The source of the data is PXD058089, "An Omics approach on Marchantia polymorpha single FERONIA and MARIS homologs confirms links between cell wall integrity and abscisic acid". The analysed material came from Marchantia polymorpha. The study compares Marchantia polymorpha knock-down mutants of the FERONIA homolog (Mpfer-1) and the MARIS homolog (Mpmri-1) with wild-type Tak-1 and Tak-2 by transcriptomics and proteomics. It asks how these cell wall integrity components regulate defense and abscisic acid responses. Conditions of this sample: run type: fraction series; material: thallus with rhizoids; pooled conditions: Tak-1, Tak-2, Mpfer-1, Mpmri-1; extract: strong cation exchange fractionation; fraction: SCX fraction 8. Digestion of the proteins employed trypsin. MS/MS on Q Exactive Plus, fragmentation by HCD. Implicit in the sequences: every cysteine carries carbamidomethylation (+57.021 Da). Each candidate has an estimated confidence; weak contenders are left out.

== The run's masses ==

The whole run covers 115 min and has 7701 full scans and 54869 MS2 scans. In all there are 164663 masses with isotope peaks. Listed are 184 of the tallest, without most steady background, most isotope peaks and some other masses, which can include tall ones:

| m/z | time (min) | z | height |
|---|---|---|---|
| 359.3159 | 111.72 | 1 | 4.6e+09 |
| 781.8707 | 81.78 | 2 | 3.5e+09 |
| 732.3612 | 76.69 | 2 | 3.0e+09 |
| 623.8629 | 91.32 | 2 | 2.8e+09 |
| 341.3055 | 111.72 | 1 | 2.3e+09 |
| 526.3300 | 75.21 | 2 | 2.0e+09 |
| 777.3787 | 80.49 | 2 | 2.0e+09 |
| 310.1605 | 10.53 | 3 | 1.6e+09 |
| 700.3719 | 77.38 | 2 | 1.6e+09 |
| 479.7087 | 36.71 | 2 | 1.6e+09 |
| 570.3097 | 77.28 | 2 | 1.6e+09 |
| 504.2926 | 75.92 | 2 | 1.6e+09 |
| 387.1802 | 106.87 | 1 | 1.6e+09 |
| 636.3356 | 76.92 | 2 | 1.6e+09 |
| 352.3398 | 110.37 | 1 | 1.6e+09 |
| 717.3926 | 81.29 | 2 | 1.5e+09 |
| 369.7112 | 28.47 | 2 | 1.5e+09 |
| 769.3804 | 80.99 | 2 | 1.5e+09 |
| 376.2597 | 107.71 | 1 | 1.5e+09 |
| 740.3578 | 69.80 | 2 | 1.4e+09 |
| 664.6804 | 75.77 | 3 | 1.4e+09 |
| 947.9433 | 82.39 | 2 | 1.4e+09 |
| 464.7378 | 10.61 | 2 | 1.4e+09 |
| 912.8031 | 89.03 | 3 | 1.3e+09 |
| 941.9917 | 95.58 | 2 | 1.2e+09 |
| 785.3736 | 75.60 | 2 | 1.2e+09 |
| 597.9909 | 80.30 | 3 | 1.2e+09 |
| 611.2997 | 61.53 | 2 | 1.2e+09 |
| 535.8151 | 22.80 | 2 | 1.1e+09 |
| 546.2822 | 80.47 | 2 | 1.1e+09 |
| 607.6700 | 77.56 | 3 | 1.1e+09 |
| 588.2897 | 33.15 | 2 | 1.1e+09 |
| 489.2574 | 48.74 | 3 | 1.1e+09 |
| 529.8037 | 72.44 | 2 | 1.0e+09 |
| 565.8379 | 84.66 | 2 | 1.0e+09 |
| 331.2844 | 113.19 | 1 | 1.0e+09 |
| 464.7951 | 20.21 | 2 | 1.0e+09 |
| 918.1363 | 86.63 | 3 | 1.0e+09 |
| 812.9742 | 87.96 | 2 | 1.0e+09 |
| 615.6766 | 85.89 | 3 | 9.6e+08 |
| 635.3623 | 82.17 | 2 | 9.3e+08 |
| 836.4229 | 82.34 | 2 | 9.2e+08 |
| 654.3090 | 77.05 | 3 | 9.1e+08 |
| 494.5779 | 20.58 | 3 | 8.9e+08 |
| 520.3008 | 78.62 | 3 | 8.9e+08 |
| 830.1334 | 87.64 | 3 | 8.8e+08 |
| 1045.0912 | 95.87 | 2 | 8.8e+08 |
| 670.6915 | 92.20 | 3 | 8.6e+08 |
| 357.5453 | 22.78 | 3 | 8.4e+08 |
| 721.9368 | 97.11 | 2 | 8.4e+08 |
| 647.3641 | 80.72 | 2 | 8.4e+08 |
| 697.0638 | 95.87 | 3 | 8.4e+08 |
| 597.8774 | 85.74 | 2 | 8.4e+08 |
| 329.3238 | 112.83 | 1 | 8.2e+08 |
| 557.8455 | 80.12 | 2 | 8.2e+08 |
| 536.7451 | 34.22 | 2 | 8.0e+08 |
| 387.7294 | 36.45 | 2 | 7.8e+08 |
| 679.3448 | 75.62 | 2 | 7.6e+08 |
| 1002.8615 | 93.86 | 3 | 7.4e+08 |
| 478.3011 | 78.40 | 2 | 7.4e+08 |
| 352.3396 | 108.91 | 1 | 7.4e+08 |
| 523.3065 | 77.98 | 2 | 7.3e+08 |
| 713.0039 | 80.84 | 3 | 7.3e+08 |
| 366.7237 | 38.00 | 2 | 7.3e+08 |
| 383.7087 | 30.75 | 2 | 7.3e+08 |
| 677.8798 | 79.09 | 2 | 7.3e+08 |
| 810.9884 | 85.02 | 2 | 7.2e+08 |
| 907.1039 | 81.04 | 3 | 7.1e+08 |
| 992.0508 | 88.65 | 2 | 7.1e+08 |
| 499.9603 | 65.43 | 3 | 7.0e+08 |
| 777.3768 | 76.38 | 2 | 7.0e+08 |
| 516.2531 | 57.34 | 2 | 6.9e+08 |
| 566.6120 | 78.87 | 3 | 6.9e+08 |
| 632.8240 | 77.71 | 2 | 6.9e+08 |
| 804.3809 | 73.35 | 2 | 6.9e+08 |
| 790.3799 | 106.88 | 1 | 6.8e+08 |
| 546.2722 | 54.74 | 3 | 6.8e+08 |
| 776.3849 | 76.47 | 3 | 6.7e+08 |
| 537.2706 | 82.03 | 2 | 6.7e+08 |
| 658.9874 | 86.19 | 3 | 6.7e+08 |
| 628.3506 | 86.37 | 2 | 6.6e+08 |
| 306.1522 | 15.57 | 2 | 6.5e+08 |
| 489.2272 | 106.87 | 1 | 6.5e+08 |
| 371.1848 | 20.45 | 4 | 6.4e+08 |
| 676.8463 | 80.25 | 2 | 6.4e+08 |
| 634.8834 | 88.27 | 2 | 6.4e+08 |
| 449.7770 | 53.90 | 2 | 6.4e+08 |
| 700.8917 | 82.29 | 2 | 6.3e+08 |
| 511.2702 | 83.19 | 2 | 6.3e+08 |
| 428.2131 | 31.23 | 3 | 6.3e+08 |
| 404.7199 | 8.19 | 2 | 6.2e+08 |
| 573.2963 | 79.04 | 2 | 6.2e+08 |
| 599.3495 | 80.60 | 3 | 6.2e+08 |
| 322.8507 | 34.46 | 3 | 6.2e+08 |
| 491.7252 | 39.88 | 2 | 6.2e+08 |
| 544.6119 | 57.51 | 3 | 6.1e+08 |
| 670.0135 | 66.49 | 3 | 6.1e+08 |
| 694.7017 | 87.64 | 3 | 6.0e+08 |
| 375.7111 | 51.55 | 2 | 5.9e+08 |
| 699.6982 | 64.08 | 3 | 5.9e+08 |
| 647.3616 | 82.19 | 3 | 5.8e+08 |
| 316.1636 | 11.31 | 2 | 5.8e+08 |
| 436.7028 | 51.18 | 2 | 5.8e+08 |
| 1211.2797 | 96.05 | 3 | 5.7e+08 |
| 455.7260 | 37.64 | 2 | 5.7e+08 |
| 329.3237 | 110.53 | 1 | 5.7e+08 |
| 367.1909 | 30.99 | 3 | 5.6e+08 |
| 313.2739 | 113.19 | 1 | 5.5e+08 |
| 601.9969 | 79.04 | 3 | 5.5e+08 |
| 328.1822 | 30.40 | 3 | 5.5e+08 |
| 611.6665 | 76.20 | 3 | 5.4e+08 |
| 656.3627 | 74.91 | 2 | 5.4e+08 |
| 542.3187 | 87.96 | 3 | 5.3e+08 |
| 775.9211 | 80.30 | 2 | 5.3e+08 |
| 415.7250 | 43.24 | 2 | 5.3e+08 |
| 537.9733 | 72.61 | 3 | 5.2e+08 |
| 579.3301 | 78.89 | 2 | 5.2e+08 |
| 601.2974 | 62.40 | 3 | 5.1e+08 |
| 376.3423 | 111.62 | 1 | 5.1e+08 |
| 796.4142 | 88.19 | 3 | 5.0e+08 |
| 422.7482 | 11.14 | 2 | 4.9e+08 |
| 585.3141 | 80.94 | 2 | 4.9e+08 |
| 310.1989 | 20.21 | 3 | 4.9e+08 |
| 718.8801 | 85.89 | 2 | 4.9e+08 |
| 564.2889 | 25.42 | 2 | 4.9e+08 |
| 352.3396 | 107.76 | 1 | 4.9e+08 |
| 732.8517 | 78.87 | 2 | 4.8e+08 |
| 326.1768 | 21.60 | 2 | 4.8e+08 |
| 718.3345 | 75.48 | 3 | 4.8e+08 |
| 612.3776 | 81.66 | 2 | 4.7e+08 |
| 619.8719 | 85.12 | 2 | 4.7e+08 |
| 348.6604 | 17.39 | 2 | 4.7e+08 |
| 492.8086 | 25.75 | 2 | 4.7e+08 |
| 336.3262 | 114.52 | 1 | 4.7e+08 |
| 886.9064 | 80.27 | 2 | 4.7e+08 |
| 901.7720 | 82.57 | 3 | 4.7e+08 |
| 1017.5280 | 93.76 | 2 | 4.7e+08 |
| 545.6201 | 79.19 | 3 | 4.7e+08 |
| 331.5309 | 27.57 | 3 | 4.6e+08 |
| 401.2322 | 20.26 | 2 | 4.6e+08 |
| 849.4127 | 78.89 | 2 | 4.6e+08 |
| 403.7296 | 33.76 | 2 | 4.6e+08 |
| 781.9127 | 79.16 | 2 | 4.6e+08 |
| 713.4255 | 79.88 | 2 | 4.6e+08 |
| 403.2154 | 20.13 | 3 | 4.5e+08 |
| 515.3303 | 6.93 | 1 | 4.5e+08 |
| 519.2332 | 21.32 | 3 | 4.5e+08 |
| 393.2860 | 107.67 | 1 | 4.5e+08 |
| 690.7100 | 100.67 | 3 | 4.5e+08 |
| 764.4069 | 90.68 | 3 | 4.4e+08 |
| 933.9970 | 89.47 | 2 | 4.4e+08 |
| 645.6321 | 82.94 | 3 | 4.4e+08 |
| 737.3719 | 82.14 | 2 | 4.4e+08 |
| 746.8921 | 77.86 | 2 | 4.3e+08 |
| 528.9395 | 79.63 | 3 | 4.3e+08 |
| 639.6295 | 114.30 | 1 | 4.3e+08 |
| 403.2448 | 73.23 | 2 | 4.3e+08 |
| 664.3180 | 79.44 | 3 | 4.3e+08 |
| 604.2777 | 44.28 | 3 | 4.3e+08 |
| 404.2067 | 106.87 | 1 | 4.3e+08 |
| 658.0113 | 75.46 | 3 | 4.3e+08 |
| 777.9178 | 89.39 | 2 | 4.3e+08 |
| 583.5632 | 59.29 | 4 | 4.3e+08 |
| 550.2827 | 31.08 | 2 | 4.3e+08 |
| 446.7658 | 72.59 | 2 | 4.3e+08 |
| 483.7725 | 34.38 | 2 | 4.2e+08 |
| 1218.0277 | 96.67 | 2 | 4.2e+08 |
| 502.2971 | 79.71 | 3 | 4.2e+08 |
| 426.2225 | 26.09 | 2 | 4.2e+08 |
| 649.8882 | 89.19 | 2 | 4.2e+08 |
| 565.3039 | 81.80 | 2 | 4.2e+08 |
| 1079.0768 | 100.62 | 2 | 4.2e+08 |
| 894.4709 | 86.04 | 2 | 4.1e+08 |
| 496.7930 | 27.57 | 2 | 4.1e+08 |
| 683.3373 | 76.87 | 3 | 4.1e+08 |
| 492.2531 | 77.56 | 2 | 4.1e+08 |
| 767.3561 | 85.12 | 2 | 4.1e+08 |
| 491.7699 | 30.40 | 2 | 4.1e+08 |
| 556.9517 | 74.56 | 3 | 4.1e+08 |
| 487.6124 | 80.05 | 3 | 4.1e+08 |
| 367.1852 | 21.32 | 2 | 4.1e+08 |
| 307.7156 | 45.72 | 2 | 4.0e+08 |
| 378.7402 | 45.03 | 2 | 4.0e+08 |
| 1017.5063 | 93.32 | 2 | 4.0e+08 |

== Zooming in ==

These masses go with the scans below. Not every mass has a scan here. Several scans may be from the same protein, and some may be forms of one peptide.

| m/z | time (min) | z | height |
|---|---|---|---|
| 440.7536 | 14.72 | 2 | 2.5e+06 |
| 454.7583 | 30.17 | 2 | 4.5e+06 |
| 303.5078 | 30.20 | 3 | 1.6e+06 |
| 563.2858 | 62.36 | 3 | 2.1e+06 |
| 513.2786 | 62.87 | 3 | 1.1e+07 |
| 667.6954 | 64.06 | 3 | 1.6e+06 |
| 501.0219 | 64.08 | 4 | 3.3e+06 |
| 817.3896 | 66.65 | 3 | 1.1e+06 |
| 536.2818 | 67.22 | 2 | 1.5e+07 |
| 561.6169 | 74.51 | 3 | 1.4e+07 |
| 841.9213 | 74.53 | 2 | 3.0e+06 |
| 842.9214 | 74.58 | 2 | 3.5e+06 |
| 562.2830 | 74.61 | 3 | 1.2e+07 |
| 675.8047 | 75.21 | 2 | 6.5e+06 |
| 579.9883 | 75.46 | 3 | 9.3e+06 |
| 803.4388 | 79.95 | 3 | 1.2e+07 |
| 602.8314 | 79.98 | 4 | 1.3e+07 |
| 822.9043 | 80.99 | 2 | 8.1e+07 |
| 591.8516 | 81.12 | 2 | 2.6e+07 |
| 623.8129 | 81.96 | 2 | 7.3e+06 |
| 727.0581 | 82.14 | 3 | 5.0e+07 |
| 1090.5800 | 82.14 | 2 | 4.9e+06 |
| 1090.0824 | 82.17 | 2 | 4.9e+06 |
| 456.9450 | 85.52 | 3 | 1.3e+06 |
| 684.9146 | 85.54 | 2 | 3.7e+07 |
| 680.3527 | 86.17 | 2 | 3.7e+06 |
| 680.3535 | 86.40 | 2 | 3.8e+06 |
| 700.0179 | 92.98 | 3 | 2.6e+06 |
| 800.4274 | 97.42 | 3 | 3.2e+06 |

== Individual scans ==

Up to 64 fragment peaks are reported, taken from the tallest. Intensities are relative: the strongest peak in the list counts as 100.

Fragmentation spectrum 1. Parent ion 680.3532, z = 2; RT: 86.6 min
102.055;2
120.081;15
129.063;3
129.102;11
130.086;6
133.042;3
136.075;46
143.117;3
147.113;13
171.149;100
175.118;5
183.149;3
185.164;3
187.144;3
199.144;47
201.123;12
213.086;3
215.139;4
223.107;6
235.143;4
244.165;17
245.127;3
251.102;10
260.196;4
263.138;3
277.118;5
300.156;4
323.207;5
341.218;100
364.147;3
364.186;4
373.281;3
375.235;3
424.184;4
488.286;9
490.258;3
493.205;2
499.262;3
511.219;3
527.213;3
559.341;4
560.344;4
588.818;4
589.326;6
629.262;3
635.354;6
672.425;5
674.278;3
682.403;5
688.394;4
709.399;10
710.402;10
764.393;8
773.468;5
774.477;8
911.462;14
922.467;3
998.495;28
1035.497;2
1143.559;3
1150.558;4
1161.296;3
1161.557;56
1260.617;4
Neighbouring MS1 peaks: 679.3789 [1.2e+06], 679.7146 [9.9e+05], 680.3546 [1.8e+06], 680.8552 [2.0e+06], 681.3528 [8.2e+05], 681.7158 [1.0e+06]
Explained peaks:
147.113,y1
244.165,y2
341.218,y3
488.286,y4
635.354,y5
764.393,y6
911.462,y7
998.495,y8
1161.557,y9
1260.617,y10
199.144,b2
129.102,y1-H2O
130.086,y1-NH3
323.207,y3-H2O
171.149,a2
223.107,internal YS-CO
235.143,internal VY-CO
245.127,internal FP
251.102,internal YS
263.138,internal VY
277.118,internal FE
364.147,internal SFE
424.184,internal FEF
511.219,internal SFEF
527.213,internal YSFE
102.055,E immonium
120.081,F immonium
136.075,Y immonium
Likeliest peptide: VVYSFEFFPPK
Match confidence: 99%
Lower-ranked matches: nothing close
Apparently also in the isolation window: DINRPIPDGGNLTLGELLK, 3+, precursor 679.05. Ions: y2 260.196, y3 373.281, b4 499.262, y5 559.341, y6 672.425, b6 709.399

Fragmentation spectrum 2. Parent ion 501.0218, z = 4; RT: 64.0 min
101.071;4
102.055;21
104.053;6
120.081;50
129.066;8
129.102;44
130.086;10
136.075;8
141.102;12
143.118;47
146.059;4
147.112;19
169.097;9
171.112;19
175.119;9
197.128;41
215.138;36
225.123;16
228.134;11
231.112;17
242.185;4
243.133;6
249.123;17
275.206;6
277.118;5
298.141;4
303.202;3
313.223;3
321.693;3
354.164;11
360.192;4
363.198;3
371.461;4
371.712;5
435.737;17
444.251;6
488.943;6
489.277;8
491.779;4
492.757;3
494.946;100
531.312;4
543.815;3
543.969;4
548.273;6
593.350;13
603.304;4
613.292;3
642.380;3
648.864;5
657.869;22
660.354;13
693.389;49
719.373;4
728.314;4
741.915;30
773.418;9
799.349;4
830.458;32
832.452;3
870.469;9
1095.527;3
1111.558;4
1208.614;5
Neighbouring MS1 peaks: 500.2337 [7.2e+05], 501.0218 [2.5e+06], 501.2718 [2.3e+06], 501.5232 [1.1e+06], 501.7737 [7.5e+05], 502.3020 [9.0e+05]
Explained peaks:
147.112,y1
275.206,y2
543.815,y9^2+
593.350,y10^2+
657.869,y11^2+
693.389,y12^2+
741.915,y13^2+
494.946,y13^3+
543.969,y14^3+
243.133,b2
129.102,y1-H2O
130.086,y1-NH3
648.864,y11-H2O^2+
225.123,b2-H2O
354.164,b3-H2O
102.055,a1
215.138,a2
141.102,internal PA-CO
169.097,internal PA
242.185,internal LK
249.123,internal EF-CO
277.118,internal EF
298.141,internal PAE
101.071,Q immonium
120.081,F immonium
Likeliest peptide: EIEFPAEVRPTESQLKK
Match confidence: 99%
Lower-ranked matches: nothing close

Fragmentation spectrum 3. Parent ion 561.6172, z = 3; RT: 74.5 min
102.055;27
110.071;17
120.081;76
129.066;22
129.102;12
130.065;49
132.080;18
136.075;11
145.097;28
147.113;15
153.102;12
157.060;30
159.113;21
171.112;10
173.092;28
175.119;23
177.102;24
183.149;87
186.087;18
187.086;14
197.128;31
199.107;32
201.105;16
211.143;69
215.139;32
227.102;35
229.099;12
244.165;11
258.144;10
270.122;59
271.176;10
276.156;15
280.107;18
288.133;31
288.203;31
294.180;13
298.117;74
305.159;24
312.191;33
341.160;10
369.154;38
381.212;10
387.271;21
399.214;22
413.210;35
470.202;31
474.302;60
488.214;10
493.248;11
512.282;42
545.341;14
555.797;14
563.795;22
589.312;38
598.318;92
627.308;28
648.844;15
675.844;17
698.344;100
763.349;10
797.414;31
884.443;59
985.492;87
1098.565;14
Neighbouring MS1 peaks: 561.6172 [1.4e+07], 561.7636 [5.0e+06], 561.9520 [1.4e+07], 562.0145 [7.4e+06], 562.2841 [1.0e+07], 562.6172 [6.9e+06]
Explained peaks:
147.113,y1
276.156,y2
413.210,y3
512.282,y4
627.308,y5
797.414,y7
399.214,y7^2+
884.443,y8
493.248,y9^2+
1098.565,y10
598.318,y11^2+
648.844,y12^2+
488.214,b4
698.344,b6
985.492,b9
129.102,y1-H2O
258.144,y2-H2O
341.160,y6-NH3^2+
589.312,y11-H2O^2+
675.844,y13-NH3^2+
298.117,b2-H2O
369.154,b3-H2O
470.202,b4-H2O
102.055,a1
288.133,a2
145.097,internal AT-CO
171.112,internal VA
173.092,internal AT
183.149,internal PL-CO
197.128,internal LT-H2O
199.107,internal TP
211.143,internal PL
215.139,internal LT
294.180,internal TPL-H2O
312.191,internal TPL
110.071,H immonium
Likeliest peptide: EWATPLTSVADVHEK
Match confidence: 99%
Lower-ranked matches: nothing close

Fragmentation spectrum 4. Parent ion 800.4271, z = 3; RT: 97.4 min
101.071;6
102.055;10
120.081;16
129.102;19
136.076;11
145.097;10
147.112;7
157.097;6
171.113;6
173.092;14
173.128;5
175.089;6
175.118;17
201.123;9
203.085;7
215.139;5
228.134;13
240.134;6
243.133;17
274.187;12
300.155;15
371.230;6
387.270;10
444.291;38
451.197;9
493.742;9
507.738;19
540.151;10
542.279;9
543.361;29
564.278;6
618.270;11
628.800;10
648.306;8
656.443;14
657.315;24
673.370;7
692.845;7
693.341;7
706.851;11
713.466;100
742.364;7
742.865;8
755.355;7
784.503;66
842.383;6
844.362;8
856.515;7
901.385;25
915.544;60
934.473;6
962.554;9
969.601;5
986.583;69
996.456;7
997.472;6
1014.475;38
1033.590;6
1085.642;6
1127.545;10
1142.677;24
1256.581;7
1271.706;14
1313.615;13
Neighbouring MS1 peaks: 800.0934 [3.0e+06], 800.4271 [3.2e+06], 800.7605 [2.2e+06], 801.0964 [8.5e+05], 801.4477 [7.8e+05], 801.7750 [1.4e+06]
Explained peaks:
175.118,y1
274.187,y2
387.270,y3
444.291,y4
543.361,y5
656.443,y6
713.466,y7
784.503,y8
915.544,y9
986.583,y10
1085.642,y11
1142.677,y12
1271.706,y13
173.092,b2
618.270,b6
844.362,b8
901.385,b9
451.197,b9^2+
1014.475,b10
507.738,b10^2+
1127.545,b11
564.278,b11^2+
1256.581,b12
628.800,b12^2+
1313.615,b13
657.315,b13^2+
706.851,b14^2+
742.364,b15^2+
996.456,b10-H2O
648.306,b13-H2O^2+
145.097,a2
129.102,internal GV-CO
157.097,internal GV
171.113,internal GL
175.089,internal AM-CO
203.085,internal AM
215.139,internal LE-CO
228.134,internal GVA
243.133,internal LE
300.155,internal EGL
102.055,E immonium
742.865,b15^2+ isotope
Likeliest peptide: TASKDDPEGLLEGVAMAGLVGIVR with an M+1 precursor
Match confidence: 99%
Lower-ranked matches: nothing close

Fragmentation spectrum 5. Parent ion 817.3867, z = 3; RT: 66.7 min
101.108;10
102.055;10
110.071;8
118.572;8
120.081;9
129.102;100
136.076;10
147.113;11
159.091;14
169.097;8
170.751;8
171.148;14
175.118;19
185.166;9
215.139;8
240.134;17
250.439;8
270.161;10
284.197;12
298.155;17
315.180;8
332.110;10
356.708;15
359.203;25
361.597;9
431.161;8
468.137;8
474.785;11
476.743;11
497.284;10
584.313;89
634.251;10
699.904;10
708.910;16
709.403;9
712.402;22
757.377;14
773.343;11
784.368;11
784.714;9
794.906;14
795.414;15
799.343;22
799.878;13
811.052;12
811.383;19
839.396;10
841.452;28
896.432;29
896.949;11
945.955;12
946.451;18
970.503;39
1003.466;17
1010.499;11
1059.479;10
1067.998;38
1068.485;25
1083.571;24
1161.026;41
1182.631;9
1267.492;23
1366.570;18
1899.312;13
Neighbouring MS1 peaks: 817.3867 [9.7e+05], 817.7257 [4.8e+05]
Explained peaks:
175.118,y1
359.203,y3
584.313,y5
712.402,y6
356.708,y6^2+
841.452,y7
970.503,y8
1083.571,y9
1182.631,y10
757.377,y13^2+
896.432,y15^2+
945.955,y16^2+
1003.466,y17^2+
1067.998,y18^2+
1161.026,y19^2+
315.180,b2
773.343,b6
1267.492,b10
634.251,b10^2+
1366.570,b11
476.743,y8-H2O^2+
1059.479,y18-NH3^2+
298.155,b2-NH3
101.108,a1
811.052,precursor-H2O^3+
811.383,precursor-NH3^3+
332.110,internal SED
102.055,E immonium
136.076,Y immonium
159.091,W immonium
946.451,y16^2+ isotope
Likeliest peptide: KWEDVDYSEDVIEEKPQPSR with an M+1 precursor
Match confidence: 99%
Lower-ranked matches: nothing close

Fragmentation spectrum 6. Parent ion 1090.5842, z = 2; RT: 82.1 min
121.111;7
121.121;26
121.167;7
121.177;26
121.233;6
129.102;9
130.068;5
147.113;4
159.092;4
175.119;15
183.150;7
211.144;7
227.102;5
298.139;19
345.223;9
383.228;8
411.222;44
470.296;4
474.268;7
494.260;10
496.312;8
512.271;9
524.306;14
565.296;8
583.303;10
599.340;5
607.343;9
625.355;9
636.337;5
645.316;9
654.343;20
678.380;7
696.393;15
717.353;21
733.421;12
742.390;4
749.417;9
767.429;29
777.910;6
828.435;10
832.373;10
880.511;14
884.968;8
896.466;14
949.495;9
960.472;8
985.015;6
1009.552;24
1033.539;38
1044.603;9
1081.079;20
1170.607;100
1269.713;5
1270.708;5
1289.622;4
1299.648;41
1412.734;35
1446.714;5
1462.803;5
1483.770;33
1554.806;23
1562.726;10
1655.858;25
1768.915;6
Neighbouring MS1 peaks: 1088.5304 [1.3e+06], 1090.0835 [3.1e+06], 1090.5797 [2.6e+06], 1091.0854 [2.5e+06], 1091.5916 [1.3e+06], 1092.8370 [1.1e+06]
Explained peaks:
175.119,y1
345.223,y3
474.268,y4
717.353,y6
832.373,y7
960.472,y8
1170.607,y10
1299.648,y11
1412.734,y12
1483.770,y13
742.390,y13^2+
1554.806,y14
777.910,y14^2+
1655.858,y15
828.435,y15^2+
884.968,y16^2+
949.495,y17^2+
985.015,y18^2+
1033.539,y19^2+
211.144,b2
411.222,b4
524.306,b5
625.355,b6
696.393,b7
767.429,b8
880.511,b9
1009.552,b10
1462.803,b14
607.343,b6-H2O
678.380,b7-H2O
749.417,b8-H2O
183.150,a2
383.228,a4
496.312,a5
1081.079,precursor-H2O^2+
227.102,internal EP
298.139,internal PAE
512.271,internal PAELT
583.303,internal PAELTA
Likeliest peptide: IPAELTAALEPIKDNEEAVR with an M+1 precursor
Match confidence: 99%
Lower-ranked matches: nothing close

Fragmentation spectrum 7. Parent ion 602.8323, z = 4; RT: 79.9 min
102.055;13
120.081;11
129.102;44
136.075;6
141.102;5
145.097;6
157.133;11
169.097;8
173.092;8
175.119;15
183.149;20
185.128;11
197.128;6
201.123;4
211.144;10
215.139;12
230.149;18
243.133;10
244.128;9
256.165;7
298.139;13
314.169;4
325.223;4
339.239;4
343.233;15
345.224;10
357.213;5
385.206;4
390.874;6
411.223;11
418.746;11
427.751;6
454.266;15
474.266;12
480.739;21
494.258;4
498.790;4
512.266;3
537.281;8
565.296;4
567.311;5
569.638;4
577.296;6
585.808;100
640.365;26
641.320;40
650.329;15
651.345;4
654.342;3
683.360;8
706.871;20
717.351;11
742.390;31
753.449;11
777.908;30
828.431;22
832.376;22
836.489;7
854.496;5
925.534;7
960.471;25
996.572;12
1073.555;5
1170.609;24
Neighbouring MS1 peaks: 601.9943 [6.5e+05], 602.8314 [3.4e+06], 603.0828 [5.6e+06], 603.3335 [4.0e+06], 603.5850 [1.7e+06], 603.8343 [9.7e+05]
Explained peaks:
175.119,y1
345.224,y3
474.266,y4
717.351,y6
832.376,y7
960.471,y8
480.739,y8^2+
1073.555,y9
537.281,y9^2+
1170.609,y10
585.808,y10^2+
390.874,y10^3+
650.329,y11^2+
706.871,y12^2+
742.390,y13^2+
777.908,y14^2+
828.431,y15^2+
230.149,b2
343.233,b3
256.165,b5^2+
640.365,b6
753.449,b7
854.496,b8
427.751,b8^2+
925.534,b9
996.572,b10
498.790,b10^2+
577.296,y10-NH3^2+
641.320,y11-H2O^2+
325.223,b3-H2O
836.489,b8-H2O
418.746,b8-H2O^2+
454.266,b9-H2O^2+
141.102,internal PA-CO
145.097,internal TA-CO
157.133,internal AL-CO
169.097,internal PA
173.092,internal TA
183.149,internal IP-CO
185.128,internal AL
197.128,internal LT-H2O
211.144,internal IP
215.139,internal LT
243.133,internal EL
244.128,internal KD
298.139,internal PAE
314.169,internal AEL
339.239,internal KIP
357.213,internal IKD
385.206,internal AALE
411.223,internal IPAE
102.055,E immonium
Likeliest peptide: TKIPAELTAALEPIKDNEEAVR
Match confidence: 99%
Lower-ranked matches: nothing close

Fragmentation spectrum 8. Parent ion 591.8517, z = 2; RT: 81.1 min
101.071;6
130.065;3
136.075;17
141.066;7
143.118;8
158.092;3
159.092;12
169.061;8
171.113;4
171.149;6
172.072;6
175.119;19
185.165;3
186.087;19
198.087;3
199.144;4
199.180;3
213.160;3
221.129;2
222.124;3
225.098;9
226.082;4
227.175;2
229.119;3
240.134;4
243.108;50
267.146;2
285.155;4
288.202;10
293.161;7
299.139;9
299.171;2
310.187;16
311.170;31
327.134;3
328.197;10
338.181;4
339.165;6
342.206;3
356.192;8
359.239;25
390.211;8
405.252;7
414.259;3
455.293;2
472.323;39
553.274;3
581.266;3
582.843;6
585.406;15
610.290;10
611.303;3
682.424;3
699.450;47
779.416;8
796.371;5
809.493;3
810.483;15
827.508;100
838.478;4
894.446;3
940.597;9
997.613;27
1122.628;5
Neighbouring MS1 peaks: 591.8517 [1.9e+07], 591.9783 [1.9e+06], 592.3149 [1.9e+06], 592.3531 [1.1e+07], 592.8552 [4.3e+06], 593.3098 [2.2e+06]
Explained peaks:
175.119,y1
288.202,y2
359.239,y3
472.323,y4
585.406,y5
699.450,y6
827.508,y7
414.259,y7^2+
940.597,y8
997.613,y9
186.087,b2
243.108,b3
356.192,b4
455.293,y4-NH3
682.424,y6-NH3
810.483,y7-NH3
169.061,b2-NH3
225.098,b3-H2O
226.082,b3-NH3
338.181,b4-H2O
339.165,b4-NH3
581.266,b6-NH3
158.092,a2
328.197,a4
582.843,precursor-H2O^2+
143.118,internal GI-CO
171.113,internal GI
172.072,internal NG
199.180,internal IL-CO
227.175,internal IL
285.155,internal NGI
299.171,internal GIQ
101.071,Q immonium
Likeliest peptide: ANGIQNILALR
Match confidence: 99%
Lower-ranked matches: nothing close
Apparently also in the isolation window: VVAWYDNEWGYSQR, 3+, precursor 591.61. Ions: b2 199.144, y3 390.211, y4 553.274, y5 610.290, y6 796.371

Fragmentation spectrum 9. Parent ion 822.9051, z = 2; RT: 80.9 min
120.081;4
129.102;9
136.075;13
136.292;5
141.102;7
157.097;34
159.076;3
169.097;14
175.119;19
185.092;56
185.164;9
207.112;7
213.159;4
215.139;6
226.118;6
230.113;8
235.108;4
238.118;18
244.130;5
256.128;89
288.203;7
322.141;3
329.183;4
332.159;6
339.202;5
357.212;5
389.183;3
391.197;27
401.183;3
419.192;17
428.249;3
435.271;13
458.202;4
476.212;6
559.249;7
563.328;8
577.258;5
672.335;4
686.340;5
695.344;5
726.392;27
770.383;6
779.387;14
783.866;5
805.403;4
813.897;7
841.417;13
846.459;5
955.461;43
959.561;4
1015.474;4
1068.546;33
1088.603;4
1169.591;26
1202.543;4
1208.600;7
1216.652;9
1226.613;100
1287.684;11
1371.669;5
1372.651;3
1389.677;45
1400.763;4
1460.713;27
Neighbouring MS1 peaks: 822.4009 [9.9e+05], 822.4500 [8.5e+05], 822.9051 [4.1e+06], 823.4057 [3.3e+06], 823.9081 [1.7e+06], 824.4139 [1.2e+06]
Explained peaks:
175.119,y1
288.203,y2
435.271,y3
563.328,y4
726.392,y5
841.417,y6
955.461,y7
1068.546,y8
1169.591,y9
1226.613,y10
1389.677,y11
695.344,y11^2+
1460.713,y12
779.387,y13^2+
185.092,b2
256.128,b3
419.192,b4
476.212,b5
577.258,b6
1208.600,y10-H2O
1371.669,y11-H2O
1372.651,y11-NH3
686.340,y11-H2O^2+
770.383,y13-H2O^2+
238.118,b3-H2O
401.183,b4-H2O
458.202,b5-H2O
559.249,b6-H2O
672.335,b7-H2O
157.097,a2
391.197,a4
813.897,precursor-H2O^2+
141.102,internal PA-CO
159.076,internal GT
169.097,internal PA
207.112,internal AY-CO
215.139,internal TL
235.108,internal AY
322.141,internal YGT
329.183,internal TLN
332.159,internal PAY
389.183,internal PAYG
120.081,F immonium
136.075,Y immonium
Likeliest peptide: SPAYGTLNDYQFLR
Match confidence: 99%
Lower-ranked matches: nothing close

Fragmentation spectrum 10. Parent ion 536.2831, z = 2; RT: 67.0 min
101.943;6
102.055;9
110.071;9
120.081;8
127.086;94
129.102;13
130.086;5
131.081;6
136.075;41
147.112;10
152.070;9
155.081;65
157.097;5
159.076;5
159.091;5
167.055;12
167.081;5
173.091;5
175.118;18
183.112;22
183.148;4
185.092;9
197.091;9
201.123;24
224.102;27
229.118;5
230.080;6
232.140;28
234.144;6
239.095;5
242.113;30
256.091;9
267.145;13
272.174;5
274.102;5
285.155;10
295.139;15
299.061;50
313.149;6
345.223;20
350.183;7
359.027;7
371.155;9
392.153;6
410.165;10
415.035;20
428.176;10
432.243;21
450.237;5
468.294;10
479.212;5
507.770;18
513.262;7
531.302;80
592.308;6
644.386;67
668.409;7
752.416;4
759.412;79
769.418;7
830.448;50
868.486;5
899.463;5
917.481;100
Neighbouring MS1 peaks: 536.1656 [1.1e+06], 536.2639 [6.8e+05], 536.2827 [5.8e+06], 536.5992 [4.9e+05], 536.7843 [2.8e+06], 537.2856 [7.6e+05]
Explained peaks:
175.118,y1
232.140,y2
345.223,y3
531.302,y4
644.386,y5
759.412,y6
830.448,y7
917.481,y8
507.770,y9^2+
155.081,b2
242.113,b3
313.149,b4
428.176,b5
899.463,y8-H2O
450.237,y8-H2O^2+
224.102,b3-H2O
295.139,b4-H2O
410.165,b5-H2O
127.086,a2
285.155,a4
131.081,internal SA-CO
157.097,internal PS-CO
159.076,internal SA
167.081,internal PS-H2O
185.092,internal PS
201.123,internal DI-CO
229.118,internal DI
256.091,internal SAD-H2O
274.102,internal SAD
371.155,internal PSAD
159.091,W immonium
Likeliest peptide: GPSADIWIGR
Match confidence: 99%
Lower-ranked matches: nothing close

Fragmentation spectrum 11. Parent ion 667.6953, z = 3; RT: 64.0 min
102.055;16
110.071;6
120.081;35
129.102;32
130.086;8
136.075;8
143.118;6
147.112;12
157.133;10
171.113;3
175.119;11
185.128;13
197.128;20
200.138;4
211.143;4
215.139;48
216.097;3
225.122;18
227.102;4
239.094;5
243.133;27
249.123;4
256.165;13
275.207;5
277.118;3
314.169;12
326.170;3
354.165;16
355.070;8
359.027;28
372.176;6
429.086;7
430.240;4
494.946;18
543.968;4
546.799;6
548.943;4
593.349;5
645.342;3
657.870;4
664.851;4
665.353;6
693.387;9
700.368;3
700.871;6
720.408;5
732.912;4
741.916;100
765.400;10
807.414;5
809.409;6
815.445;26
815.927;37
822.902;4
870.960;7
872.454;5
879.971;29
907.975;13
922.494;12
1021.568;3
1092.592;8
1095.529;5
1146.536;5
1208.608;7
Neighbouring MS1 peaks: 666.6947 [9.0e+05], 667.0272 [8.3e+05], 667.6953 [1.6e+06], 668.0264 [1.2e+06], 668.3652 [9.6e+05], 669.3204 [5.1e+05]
Same neutral mass as scan 2, in a different charge state and at about the same time. The peaks in common include that scan's b2, y1, y2, y10^2+, y11^2+, y12^2+, y13^2+ and y14^3+.
Explained peaks:
147.112,y1
275.207,y2
593.349,y10^2+
657.870,y11^2+
693.387,y12^2+
741.916,y13^2+
815.445,y14^2+
543.968,y14^3+
879.971,y15^2+
243.133,b2
372.176,b3
129.102,y1-H2O
130.086,y1-NH3
732.912,y13-H2O^2+
870.960,y15-H2O^2+
225.122,b2-H2O
354.165,b3-H2O
102.055,a1
215.139,a2
216.097,internal SQ
249.123,internal EF-CO
277.118,internal EF
120.081,F immonium
Likeliest peptide: EIEFPAEVRPTESQLKK
Match confidence: 99%
Lower-ranked matches: nothing close
Apparently also in the isolation window: LEAVLDVYEKR, 2+, precursor 667.87. Ions: y1 175.119, b3 314.169, y6 809.409, y7 922.494, y8 1021.568

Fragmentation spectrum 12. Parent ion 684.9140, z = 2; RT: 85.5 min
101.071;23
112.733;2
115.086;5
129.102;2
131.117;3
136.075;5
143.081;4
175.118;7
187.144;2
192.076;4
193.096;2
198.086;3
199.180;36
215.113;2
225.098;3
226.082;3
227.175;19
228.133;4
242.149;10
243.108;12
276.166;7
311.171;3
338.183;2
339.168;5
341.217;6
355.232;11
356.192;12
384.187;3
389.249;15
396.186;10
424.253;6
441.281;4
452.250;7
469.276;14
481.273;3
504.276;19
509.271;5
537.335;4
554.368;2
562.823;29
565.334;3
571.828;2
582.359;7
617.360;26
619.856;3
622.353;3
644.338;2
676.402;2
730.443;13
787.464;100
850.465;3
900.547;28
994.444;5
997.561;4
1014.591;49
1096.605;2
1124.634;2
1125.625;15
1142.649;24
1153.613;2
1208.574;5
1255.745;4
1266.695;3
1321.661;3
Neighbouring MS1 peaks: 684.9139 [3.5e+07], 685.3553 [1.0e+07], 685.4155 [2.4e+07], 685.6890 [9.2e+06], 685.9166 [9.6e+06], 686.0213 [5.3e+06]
Explained peaks:
175.118,y1
276.166,y2
389.249,y3
504.276,y4
617.360,y5
730.443,y6
787.464,y7
900.547,y8
1014.591,y9
1142.649,y10
571.828,y10^2+
227.175,b2
355.232,b3
469.276,b4
582.359,b5
997.561,y9-NH3
1124.634,y10-H2O
1125.625,y10-NH3
562.823,y10-H2O^2+
619.856,y11-NH3^2+
452.250,b4-NH3
565.334,b5-NH3
622.353,b6-NH3
199.180,a2
441.281,a4
554.368,a5
676.402,precursor-NH3^2+
215.113,internal QN-CO
228.133,internal NL
242.149,internal LQ
243.108,internal QN
356.192,internal LQN
101.071,Q immonium
Likeliest peptide: ILQNLGLIDITR
Match confidence: 99%
Lower-ranked matches: nothing close

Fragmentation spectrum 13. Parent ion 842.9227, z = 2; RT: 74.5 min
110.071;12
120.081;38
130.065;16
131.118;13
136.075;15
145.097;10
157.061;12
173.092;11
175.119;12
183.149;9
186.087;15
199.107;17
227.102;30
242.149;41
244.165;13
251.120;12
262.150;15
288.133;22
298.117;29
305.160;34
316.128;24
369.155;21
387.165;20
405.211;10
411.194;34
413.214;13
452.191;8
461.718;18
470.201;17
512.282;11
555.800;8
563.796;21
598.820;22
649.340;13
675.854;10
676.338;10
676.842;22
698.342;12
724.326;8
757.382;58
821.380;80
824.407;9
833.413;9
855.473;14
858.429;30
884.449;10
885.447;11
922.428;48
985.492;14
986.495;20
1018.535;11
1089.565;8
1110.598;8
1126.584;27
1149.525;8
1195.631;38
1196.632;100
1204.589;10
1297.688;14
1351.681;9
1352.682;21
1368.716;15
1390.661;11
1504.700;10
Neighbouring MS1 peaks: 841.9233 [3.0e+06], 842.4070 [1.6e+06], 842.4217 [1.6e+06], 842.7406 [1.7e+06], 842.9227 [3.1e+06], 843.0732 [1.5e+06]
Explained peaks:
413.214,y3
512.282,y4
884.449,y8
1195.631,y11
316.128,b2
387.165,b3
698.342,b6
985.492,b9
675.854,y13-NH3^2+
298.117,b2-H2O
369.155,b3-H2O
470.201,b4-H2O
288.133,a2
833.413,precursor-NH3^2+
110.071,H immonium
885.447,y8 isotope
986.495,b9 isotope
1196.632,y11 isotope
Likeliest peptide: EWATPLTSVADVHEK with an M+2 precursor
Match confidence: 99%
Lower-ranked matches: nothing close

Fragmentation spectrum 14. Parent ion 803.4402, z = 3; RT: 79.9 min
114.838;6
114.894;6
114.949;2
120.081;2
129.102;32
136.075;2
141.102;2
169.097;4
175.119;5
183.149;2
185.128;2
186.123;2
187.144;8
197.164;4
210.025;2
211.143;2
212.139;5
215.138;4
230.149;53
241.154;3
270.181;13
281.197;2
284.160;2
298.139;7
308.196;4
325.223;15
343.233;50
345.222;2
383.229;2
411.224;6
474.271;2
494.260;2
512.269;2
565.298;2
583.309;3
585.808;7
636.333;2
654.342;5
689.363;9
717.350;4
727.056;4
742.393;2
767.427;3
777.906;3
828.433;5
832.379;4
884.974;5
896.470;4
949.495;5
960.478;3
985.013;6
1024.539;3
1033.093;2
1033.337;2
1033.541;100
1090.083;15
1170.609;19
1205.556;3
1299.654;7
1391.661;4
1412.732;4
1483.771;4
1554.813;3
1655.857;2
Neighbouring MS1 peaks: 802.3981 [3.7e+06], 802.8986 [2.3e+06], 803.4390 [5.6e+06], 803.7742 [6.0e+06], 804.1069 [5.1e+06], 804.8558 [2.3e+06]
The same neutral mass as scan 7, at another charge and at about the same time. Shared peaks include that scan's y6, y7, y8, y10, y10^2+, y13^2+, y14^2+ and y15^2+.
Explained peaks:
175.119,y1
345.222,y3
474.271,y4
717.350,y6
832.379,y7
960.478,y8
1170.609,y10
585.808,y10^2+
1299.654,y11
1412.732,y12
1483.771,y13
742.393,y13^2+
1554.813,y14
777.906,y14^2+
1655.857,y15
828.433,y15^2+
884.974,y16^2+
949.495,y17^2+
985.013,y18^2+
1033.541,y19^2+
689.363,y19^3+
1090.083,y20^2+
727.056,y20^3+
230.149,b2
343.233,b3
1024.539,y19-H2O^2+
212.139,b2-H2O
325.223,b3-H2O
141.102,internal PA-CO
169.097,internal PA
183.149,internal IP-CO
185.128,internal AL
187.144,internal LT-CO
211.143,internal IP
215.138,internal LT
298.139,internal PAE
411.224,internal IPAE
512.269,internal PAELT
583.309,internal PAELTA
Likeliest peptide: TKIPAELTAALEPIKDNEEAVR
Match confidence: 99%
Lower-ranked matches: nothing close

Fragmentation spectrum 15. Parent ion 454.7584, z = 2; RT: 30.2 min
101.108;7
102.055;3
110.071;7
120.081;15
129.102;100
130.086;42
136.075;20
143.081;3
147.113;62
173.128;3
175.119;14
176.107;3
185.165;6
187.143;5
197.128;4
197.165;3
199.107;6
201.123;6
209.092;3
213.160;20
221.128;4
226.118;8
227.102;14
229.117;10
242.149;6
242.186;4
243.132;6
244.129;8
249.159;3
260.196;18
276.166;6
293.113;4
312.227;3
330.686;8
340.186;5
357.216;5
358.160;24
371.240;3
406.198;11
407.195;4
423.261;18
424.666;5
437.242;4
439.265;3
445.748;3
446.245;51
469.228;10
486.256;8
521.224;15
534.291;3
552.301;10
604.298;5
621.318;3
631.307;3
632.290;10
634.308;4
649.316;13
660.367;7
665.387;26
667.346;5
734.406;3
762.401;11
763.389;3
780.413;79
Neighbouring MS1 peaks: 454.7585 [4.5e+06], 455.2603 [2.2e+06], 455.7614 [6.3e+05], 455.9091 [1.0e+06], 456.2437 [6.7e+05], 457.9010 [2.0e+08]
Explained peaks:
147.113,y1
260.196,y2
423.261,y3
552.301,y4
665.387,y5
780.413,y6
244.129,b2
357.216,b3
486.256,b4
649.316,b5
762.401,b6
129.102,y1-H2O
130.086,y1-NH3
242.186,y2-H2O
534.291,y4-H2O
763.389,y6-NH3
226.118,b2-H2O
227.102,b2-NH3
340.186,b3-NH3
469.228,b4-NH3
631.307,b5-H2O
632.290,b5-NH3
101.108,a1
734.406,a6
445.748,precursor-H2O^2+
446.245,precursor-NH3^2+
201.123,internal DL-CO
229.117,internal DL
243.132,internal LE
293.113,internal EY
358.160,internal DLE
406.198,internal LEY
521.224,internal DLEY
102.055,E immonium
136.075,Y immonium
Likeliest peptide: KDLEYLK
Match confidence: 99%
Lower-ranked matches: nothing close

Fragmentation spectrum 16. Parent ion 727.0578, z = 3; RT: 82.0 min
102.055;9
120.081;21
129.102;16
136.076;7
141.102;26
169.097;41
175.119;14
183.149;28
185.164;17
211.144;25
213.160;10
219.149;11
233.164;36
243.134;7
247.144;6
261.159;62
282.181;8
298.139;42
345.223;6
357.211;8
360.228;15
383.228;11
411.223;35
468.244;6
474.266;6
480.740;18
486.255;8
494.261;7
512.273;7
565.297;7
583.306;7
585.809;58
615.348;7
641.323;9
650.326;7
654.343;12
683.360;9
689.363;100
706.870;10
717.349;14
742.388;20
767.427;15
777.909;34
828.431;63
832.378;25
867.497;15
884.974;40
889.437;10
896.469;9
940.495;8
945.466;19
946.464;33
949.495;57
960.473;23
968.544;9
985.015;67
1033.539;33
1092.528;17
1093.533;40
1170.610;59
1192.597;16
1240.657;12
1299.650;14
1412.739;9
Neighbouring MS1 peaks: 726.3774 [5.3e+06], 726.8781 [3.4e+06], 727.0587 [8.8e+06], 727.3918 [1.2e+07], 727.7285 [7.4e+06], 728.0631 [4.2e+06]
Against scan 14, this peptide measures about 229.15 Da lighter. Recurring here: that scan's y13^2+, y14^2+, y15^2+, y16^2+, y17^2+, y18^2+, y19^2+ and y19^3+.
Explained peaks:
175.119,y1
345.223,y3
474.266,y4
717.349,y6
832.378,y7
960.473,y8
480.740,y8^2+
1170.610,y10
585.809,y10^2+
1299.650,y11
650.326,y11^2+
1412.739,y12
706.870,y12^2+
742.388,y13^2+
777.909,y14^2+
828.431,y15^2+
884.974,y16^2+
949.495,y17^2+
985.015,y18^2+
1033.539,y19^2+
689.363,y19^3+
211.144,b2
282.181,b3
411.223,b4
767.427,b8
641.323,y11-H2O^2+
940.495,y17-H2O^2+
183.149,a2
383.228,a4
141.102,internal PA-CO
169.097,internal PA
243.134,internal EL
298.139,internal PAE
357.211,internal IKD
512.273,internal PAELT
583.306,internal PAELTA
102.055,E immonium
Likeliest peptide: IPAELTAALEPIKDNEEAVR
Match confidence: 99%
Lower-ranked matches: nothing close

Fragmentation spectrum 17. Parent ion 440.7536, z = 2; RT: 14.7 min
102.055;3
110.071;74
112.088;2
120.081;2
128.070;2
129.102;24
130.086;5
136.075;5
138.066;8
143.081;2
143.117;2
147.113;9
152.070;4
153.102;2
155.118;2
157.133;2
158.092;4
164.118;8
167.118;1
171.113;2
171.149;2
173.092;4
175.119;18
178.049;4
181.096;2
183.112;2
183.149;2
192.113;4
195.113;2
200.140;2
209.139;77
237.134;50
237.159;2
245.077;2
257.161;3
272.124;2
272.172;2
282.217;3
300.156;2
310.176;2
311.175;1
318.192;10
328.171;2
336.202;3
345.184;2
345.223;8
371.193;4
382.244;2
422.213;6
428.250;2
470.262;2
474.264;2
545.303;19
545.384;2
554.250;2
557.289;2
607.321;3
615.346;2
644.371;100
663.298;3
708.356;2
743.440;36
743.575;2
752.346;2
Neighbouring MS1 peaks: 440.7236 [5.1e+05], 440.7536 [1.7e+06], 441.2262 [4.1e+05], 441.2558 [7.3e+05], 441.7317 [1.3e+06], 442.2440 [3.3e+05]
Explained peaks:
175.119,y1
345.223,y3
474.264,y4
545.303,y5
644.371,y6
743.440,y7
237.134,b2
336.202,b3
607.321,b6
158.092,y1-NH3
257.161,y2-NH3
318.192,b3-H2O
209.139,a2
143.117,internal VA-CO
171.113,internal VA
272.124,internal AEA
300.156,internal VAE
371.193,internal VAEA
102.055,E immonium
110.071,H immonium
112.088,R-NH3 immonium
Likeliest peptide: HVVAEAVR
Match confidence: 99%
Lower-ranked matches: nothing close

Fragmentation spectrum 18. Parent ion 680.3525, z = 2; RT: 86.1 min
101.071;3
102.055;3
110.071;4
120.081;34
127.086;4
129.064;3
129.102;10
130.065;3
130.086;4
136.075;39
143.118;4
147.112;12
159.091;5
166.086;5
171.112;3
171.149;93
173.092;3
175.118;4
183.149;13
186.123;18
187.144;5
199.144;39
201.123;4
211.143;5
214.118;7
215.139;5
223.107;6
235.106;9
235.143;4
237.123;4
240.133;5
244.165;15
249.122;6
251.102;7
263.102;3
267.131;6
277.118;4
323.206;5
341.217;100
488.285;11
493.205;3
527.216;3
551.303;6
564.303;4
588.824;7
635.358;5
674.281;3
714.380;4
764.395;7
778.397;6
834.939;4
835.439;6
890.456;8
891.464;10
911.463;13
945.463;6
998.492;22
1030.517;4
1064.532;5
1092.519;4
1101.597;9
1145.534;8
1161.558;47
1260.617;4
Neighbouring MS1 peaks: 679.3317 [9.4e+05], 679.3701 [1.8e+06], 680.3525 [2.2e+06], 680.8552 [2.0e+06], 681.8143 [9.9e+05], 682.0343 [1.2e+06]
The same precursor as scan 1. The peaks in common include scan 1's y3, y4, y5, y6, y7, y8, y9 and y10.
Explained peaks:
147.112,y1
244.165,y2
341.217,y3
488.285,y4
635.358,y5
764.395,y6
911.463,y7
998.492,y8
1161.558,y9
1260.617,y10
199.144,b2
129.102,y1-H2O
130.086,y1-NH3
323.206,y3-H2O
171.149,a2
223.107,internal YS-CO
235.106,internal SF
249.122,internal FE-CO
251.102,internal YS
277.118,internal FE
527.216,internal YSFE
102.055,E immonium
120.081,F immonium
136.075,Y immonium
Likeliest peptide: VVYSFEFFPPK
Match confidence: 99%
Lower-ranked matches: nothing close

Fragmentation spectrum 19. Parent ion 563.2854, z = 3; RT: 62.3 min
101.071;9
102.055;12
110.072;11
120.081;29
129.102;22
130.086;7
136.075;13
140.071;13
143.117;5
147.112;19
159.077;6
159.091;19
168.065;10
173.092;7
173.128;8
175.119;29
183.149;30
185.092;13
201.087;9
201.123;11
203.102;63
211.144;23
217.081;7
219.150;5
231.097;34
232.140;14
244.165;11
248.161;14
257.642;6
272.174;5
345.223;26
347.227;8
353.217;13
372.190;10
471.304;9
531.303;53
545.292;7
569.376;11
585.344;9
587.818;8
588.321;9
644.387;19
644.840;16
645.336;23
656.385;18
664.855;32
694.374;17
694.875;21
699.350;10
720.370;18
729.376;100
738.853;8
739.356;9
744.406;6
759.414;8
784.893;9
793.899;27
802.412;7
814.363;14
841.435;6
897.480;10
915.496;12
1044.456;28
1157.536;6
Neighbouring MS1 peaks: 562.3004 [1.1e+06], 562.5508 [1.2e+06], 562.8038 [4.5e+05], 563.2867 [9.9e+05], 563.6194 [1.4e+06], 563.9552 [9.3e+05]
Against scan 10, this peptide measures about 616.28 Da heavier. Recurring here: scan 10's y1, y2, y3, y4, y5 and y6. Shifted by that mass: that scan's b5 to 1044.456 (b10 here).
Explained peaks:
175.119,y1
232.140,y2
345.223,y3
531.303,y4
644.387,y5
759.414,y6
664.855,y12^2+
729.376,y13^2+
793.899,y14^2+
231.097,b2
1044.456,b10
1157.536,b11
257.642,y4-NH3^2+
720.370,y13-H2O^2+
784.893,y14-H2O^2+
203.102,a2
159.077,internal SA
185.092,internal PS
102.055,E immonium
159.091,W immonium
Likeliest peptide: TEETRGPSADIWIGR
Match confidence: 99%
Lower-ranked matches: nothing close

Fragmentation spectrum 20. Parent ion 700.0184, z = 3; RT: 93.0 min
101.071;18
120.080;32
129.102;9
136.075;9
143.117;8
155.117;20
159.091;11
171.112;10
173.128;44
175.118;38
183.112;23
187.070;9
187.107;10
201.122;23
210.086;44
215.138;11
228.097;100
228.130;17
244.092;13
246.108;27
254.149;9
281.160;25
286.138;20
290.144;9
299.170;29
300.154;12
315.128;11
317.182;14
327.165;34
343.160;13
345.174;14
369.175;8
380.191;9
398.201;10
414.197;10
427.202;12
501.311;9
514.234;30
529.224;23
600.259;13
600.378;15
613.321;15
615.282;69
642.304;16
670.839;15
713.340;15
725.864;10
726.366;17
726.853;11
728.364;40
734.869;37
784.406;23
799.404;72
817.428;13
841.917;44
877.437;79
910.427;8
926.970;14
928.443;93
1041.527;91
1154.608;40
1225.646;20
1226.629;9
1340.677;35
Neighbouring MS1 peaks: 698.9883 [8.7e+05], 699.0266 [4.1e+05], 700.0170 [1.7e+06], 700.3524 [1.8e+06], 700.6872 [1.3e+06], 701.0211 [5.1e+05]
Explained peaks:
175.118,y1
290.144,y2
427.202,y3
514.234,y4
615.282,y5
728.364,y6
799.404,y7
928.443,y8
1041.527,y9
1154.608,y10
1225.646,y11
613.321,y11^2+
1340.677,y12
670.839,y12^2+
734.869,y13^2+
784.406,y14^2+
841.917,y15^2+
877.437,y16^2+
926.970,y17^2+
246.108,b3
345.174,b4
910.427,y8-H2O
725.864,y13-H2O^2+
228.097,b3-H2O
327.165,b4-H2O
398.201,b5-H2O
317.182,a4
143.117,internal VA-CO
171.112,internal VA
173.128,internal TV-CO
183.112,internal TV-H2O
187.070,internal AD
201.122,internal TV
215.138,internal IT
244.092,internal QD
286.138,internal VAD
300.154,internal DAL
315.128,internal QDA
343.160,internal DVQ
414.197,internal ADVQ
101.071,Q immonium
726.366,y13-H2O^2+ isotope
Likeliest peptide: GSTVADVQDALLEAITSHDR
Match confidence: 99%
Lower-ranked matches: nothing close

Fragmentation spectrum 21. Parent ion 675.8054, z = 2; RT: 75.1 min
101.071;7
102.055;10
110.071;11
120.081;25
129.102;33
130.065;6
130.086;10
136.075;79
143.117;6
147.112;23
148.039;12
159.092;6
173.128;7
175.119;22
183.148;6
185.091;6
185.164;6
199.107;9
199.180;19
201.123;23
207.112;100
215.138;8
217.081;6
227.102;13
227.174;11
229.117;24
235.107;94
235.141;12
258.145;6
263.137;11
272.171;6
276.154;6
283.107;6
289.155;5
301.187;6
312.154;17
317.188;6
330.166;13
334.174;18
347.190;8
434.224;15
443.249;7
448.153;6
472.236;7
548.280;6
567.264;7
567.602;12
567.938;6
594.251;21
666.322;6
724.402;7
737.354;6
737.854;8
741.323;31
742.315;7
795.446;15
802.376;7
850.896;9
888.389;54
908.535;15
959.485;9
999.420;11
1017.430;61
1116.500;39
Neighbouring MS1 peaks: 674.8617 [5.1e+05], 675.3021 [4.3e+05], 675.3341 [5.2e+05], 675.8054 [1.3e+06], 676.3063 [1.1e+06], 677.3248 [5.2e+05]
Explained peaks:
147.112,y1
276.154,y2
347.190,y3
434.224,y4
594.251,y5
741.323,y6
888.389,y7
1017.430,y8
1116.500,y9
235.107,b2
334.174,b3
129.102,y1-H2O
130.086,y1-NH3
258.145,y2-H2O
330.166,y3-NH3
999.420,y8-H2O
207.112,a2
201.123,internal VE-CO
229.117,internal VE
235.141,internal YV-CO
263.137,internal YV
102.055,E immonium
120.081,F immonium
136.075,Y immonium
Likeliest peptide: AYVEFFCSAEK
Match confidence: 99%
Lower-ranked matches: nothing close

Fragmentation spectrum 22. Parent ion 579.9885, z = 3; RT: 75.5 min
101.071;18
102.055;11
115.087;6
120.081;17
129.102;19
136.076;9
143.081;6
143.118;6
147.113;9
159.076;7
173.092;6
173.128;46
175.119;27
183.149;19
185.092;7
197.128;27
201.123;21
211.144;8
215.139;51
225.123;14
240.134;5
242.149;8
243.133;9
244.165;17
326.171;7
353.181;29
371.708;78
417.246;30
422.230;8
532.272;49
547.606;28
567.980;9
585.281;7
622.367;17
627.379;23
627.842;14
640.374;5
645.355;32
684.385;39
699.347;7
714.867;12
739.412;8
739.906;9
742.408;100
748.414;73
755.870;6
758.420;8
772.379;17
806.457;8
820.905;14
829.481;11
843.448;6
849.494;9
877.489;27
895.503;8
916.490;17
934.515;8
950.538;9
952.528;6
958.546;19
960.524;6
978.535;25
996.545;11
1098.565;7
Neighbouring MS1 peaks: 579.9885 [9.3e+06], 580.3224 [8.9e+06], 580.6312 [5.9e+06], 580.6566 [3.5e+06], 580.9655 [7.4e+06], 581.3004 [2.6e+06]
Explained peaks:
175.119,y1
417.246,y3
532.272,y4
645.355,y5
742.408,y6
371.708,y6^2+
843.448,y7
422.230,y7^2+
627.842,y11^2+
684.385,y12^2+
748.414,y13^2+
243.133,b2
640.374,b5
895.503,b8
996.545,b9
739.412,y13-H2O^2+
739.906,y13-NH3^2+
225.123,b2-H2O
353.181,b3-H2O
622.367,b5-H2O
806.457,b7-H2O
877.489,b8-H2O
978.535,b9-H2O
102.055,a1
215.139,a2
159.076,internal SA
173.092,internal AT
183.149,internal PL-CO
185.092,internal PS
211.144,internal PL
242.149,internal LQ
326.171,internal PLD
101.071,Q immonium
Likeliest peptide: ELQLRPSATPLDLER
Match confidence: 99%
Lower-ranked matches: nothing close

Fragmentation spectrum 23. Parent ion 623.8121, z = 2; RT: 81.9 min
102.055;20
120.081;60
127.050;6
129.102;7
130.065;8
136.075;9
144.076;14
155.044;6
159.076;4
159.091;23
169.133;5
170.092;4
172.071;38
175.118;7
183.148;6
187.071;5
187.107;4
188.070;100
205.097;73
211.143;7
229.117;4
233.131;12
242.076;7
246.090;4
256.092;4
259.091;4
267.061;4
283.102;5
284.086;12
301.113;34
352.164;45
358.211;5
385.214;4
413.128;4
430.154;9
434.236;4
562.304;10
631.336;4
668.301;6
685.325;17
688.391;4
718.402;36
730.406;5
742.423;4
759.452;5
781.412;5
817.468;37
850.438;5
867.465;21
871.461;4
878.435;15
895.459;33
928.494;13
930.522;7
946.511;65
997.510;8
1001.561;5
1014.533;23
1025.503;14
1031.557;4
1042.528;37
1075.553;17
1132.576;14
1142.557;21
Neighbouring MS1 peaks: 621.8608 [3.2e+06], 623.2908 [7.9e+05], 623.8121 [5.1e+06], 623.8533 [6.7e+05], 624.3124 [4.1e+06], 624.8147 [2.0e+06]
Explained peaks:
205.097,y1
352.164,y2
562.304,y4
718.402,y5
817.468,y6
946.511,y7
1075.553,y8
1132.576,y9
172.071,b2
301.113,b3
430.154,b4
685.325,b6
895.459,b8
1042.528,b9
928.494,y7-H2O
155.044,b2-NH3
283.102,b3-H2O
284.086,b3-NH3
413.128,b4-NH3
668.301,b6-NH3
878.435,b8-NH3
1025.503,b9-NH3
144.076,a2
867.465,a8
1014.533,a9
159.076,internal GE-CO
183.148,internal PI-CO
187.071,internal GE
211.143,internal PI
229.117,internal EV
259.091,internal EE
358.211,internal PIF
102.055,E immonium
120.081,F immonium
159.091,W immonium
Likeliest peptide: NGEEVRPIFW
Match confidence: 99%
Lower-ranked matches: nothing close

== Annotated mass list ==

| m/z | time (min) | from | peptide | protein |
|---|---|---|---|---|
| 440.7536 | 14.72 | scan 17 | HVVAEAVR | NAD(P)-binding domain-containing protein (A0AAF6AS26) |
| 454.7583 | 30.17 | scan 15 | KDLEYLK | methylenetetrahydrofolate reductase (NADH) (A0A176VGK9) |
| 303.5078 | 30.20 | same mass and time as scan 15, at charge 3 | KDLEYLK | methylenetetrahydrofolate reductase (NADH) (A0A176VGK9) |
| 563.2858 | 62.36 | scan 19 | TEETRGPSADIWIGR | Stress enhanced protein 1, chloroplastic (A0AAF6AY44) |
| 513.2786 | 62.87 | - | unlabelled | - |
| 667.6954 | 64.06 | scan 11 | EIEFPAEVRPTESQLKK | NAD(P)-binding domain-containing protein (A0AAF6AS26) |
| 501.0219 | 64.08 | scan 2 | EIEFPAEVRPTESQLKK | NAD(P)-binding domain-containing protein (A0AAF6AS26) |
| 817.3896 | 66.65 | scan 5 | KWEDVDYSEDVIEEKPQPSR with an M+1 precursor | Protein SCAR (A0A176WCT8) |
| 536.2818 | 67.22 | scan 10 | GPSADIWIGR | Stress enhanced protein 1, chloroplastic (A0AAF6AY44) |
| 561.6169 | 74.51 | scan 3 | EWATPLTSVADVHEK | methylenetetrahydrofolate reductase (NADH) (A0A176VGK9) |
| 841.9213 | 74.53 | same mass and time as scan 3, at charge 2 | EWATPLTSVADVHEK | methylenetetrahydrofolate reductase (NADH) (A0A176VGK9) |
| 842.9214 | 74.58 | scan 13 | EWATPLTSVADVHEK with an M+2 precursor | methylenetetrahydrofolate reductase (NADH) (A0A176VGK9) |
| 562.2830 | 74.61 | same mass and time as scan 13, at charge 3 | EWATPLTSVADVHEK with an M+2 precursor | methylenetetrahydrofolate reductase (NADH) (A0A176VGK9) |
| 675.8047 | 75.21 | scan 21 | AYVEFFCSAEK | methylenetetrahydrofolate reductase (NADH) (A0A176VGK9) |
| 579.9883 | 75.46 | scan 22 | ELQLRPSATPLDLER | Protein SCAR (A0A176WCT8) |
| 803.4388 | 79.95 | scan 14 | TKIPAELTAALEPIKDNEEAVR | methylenetetrahydrofolate reductase (NADH) (A0A176VGK9) |
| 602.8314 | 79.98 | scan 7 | TKIPAELTAALEPIKDNEEAVR | methylenetetrahydrofolate reductase (NADH) (A0A176VGK9) |
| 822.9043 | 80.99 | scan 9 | SPAYGTLNDYQFLR | methylenetetrahydrofolate reductase (NADH) (A0A176VGK9) |
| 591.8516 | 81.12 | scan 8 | ANGIQNILALR | methylenetetrahydrofolate reductase (NADH) (A0A176VGK9) |
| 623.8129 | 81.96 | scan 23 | NGEEVRPIFW | methylenetetrahydrofolate reductase (NADH) (A0A176VGK9) |
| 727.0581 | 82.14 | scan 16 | IPAELTAALEPIKDNEEAVR | methylenetetrahydrofolate reductase (NADH) (A0A176VGK9) |
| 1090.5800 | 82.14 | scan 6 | IPAELTAALEPIKDNEEAVR with an M+1 precursor | methylenetetrahydrofolate reductase (NADH) (A0A176VGK9) |
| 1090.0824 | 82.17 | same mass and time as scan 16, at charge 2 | IPAELTAALEPIKDNEEAVR | methylenetetrahydrofolate reductase (NADH) (A0A176VGK9) |
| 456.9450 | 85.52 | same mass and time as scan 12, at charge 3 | ILQNLGLIDITR | methylenetetrahydrofolate reductase (NADH) (A0A176VGK9) |
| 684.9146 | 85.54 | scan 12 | ILQNLGLIDITR | methylenetetrahydrofolate reductase (NADH) (A0A176VGK9) |
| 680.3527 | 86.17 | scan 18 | VVYSFEFFPPK | methylenetetrahydrofolate reductase (NADH) (A0A176VGK9) |
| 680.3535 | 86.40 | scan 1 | VVYSFEFFPPK | methylenetetrahydrofolate reductase (NADH) (A0A176VGK9) |
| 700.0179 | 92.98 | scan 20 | GSTVADVQDALLEAITSHDR | Protein SCAR (A0A176WCT8) |
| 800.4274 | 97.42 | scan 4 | TASKDDPEGLLEGVAMAGLVGIVR with an M+1 precursor | Protein SCAR (A0A176WCT8) |

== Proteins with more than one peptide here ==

- Scans 1, 3, 6, 7, 8, 9, 12, 13, 14, 15, 16, 18, 21 and 23: 10 peptides of methylenetetrahydrofolate reductase (NADH) (AXG93_544s1010, A0A176VGK9). These scans cover residues 16-26, 101-111, 174-180, 239-260, 296-307, 323-332, 359-372, 383-397 and 468-478 of its 592 residues.
- Scans 2, 11 and 17: 2 peptides of NAD(P)-binding domain-containing protein (Mp_1g19860, A0AAF6AS26). These scans cover residues 21-28 and 42-58 of its 234 residues.
- Scans 4, 5, 20 and 22: 4 peptides of Protein SCAR (AXG93_3943s1200, A0A176WCT8). These scans cover residues 22-45, 352-371, 930-944 and 1431-1450 of its 1610 residues.
- Scans 10 and 19: 2 peptides of Stress enhanced protein 1, chloroplastic (Mp_3g06770, A0AAF6AY44). These scans cover residues 73-87 of its 143 residues.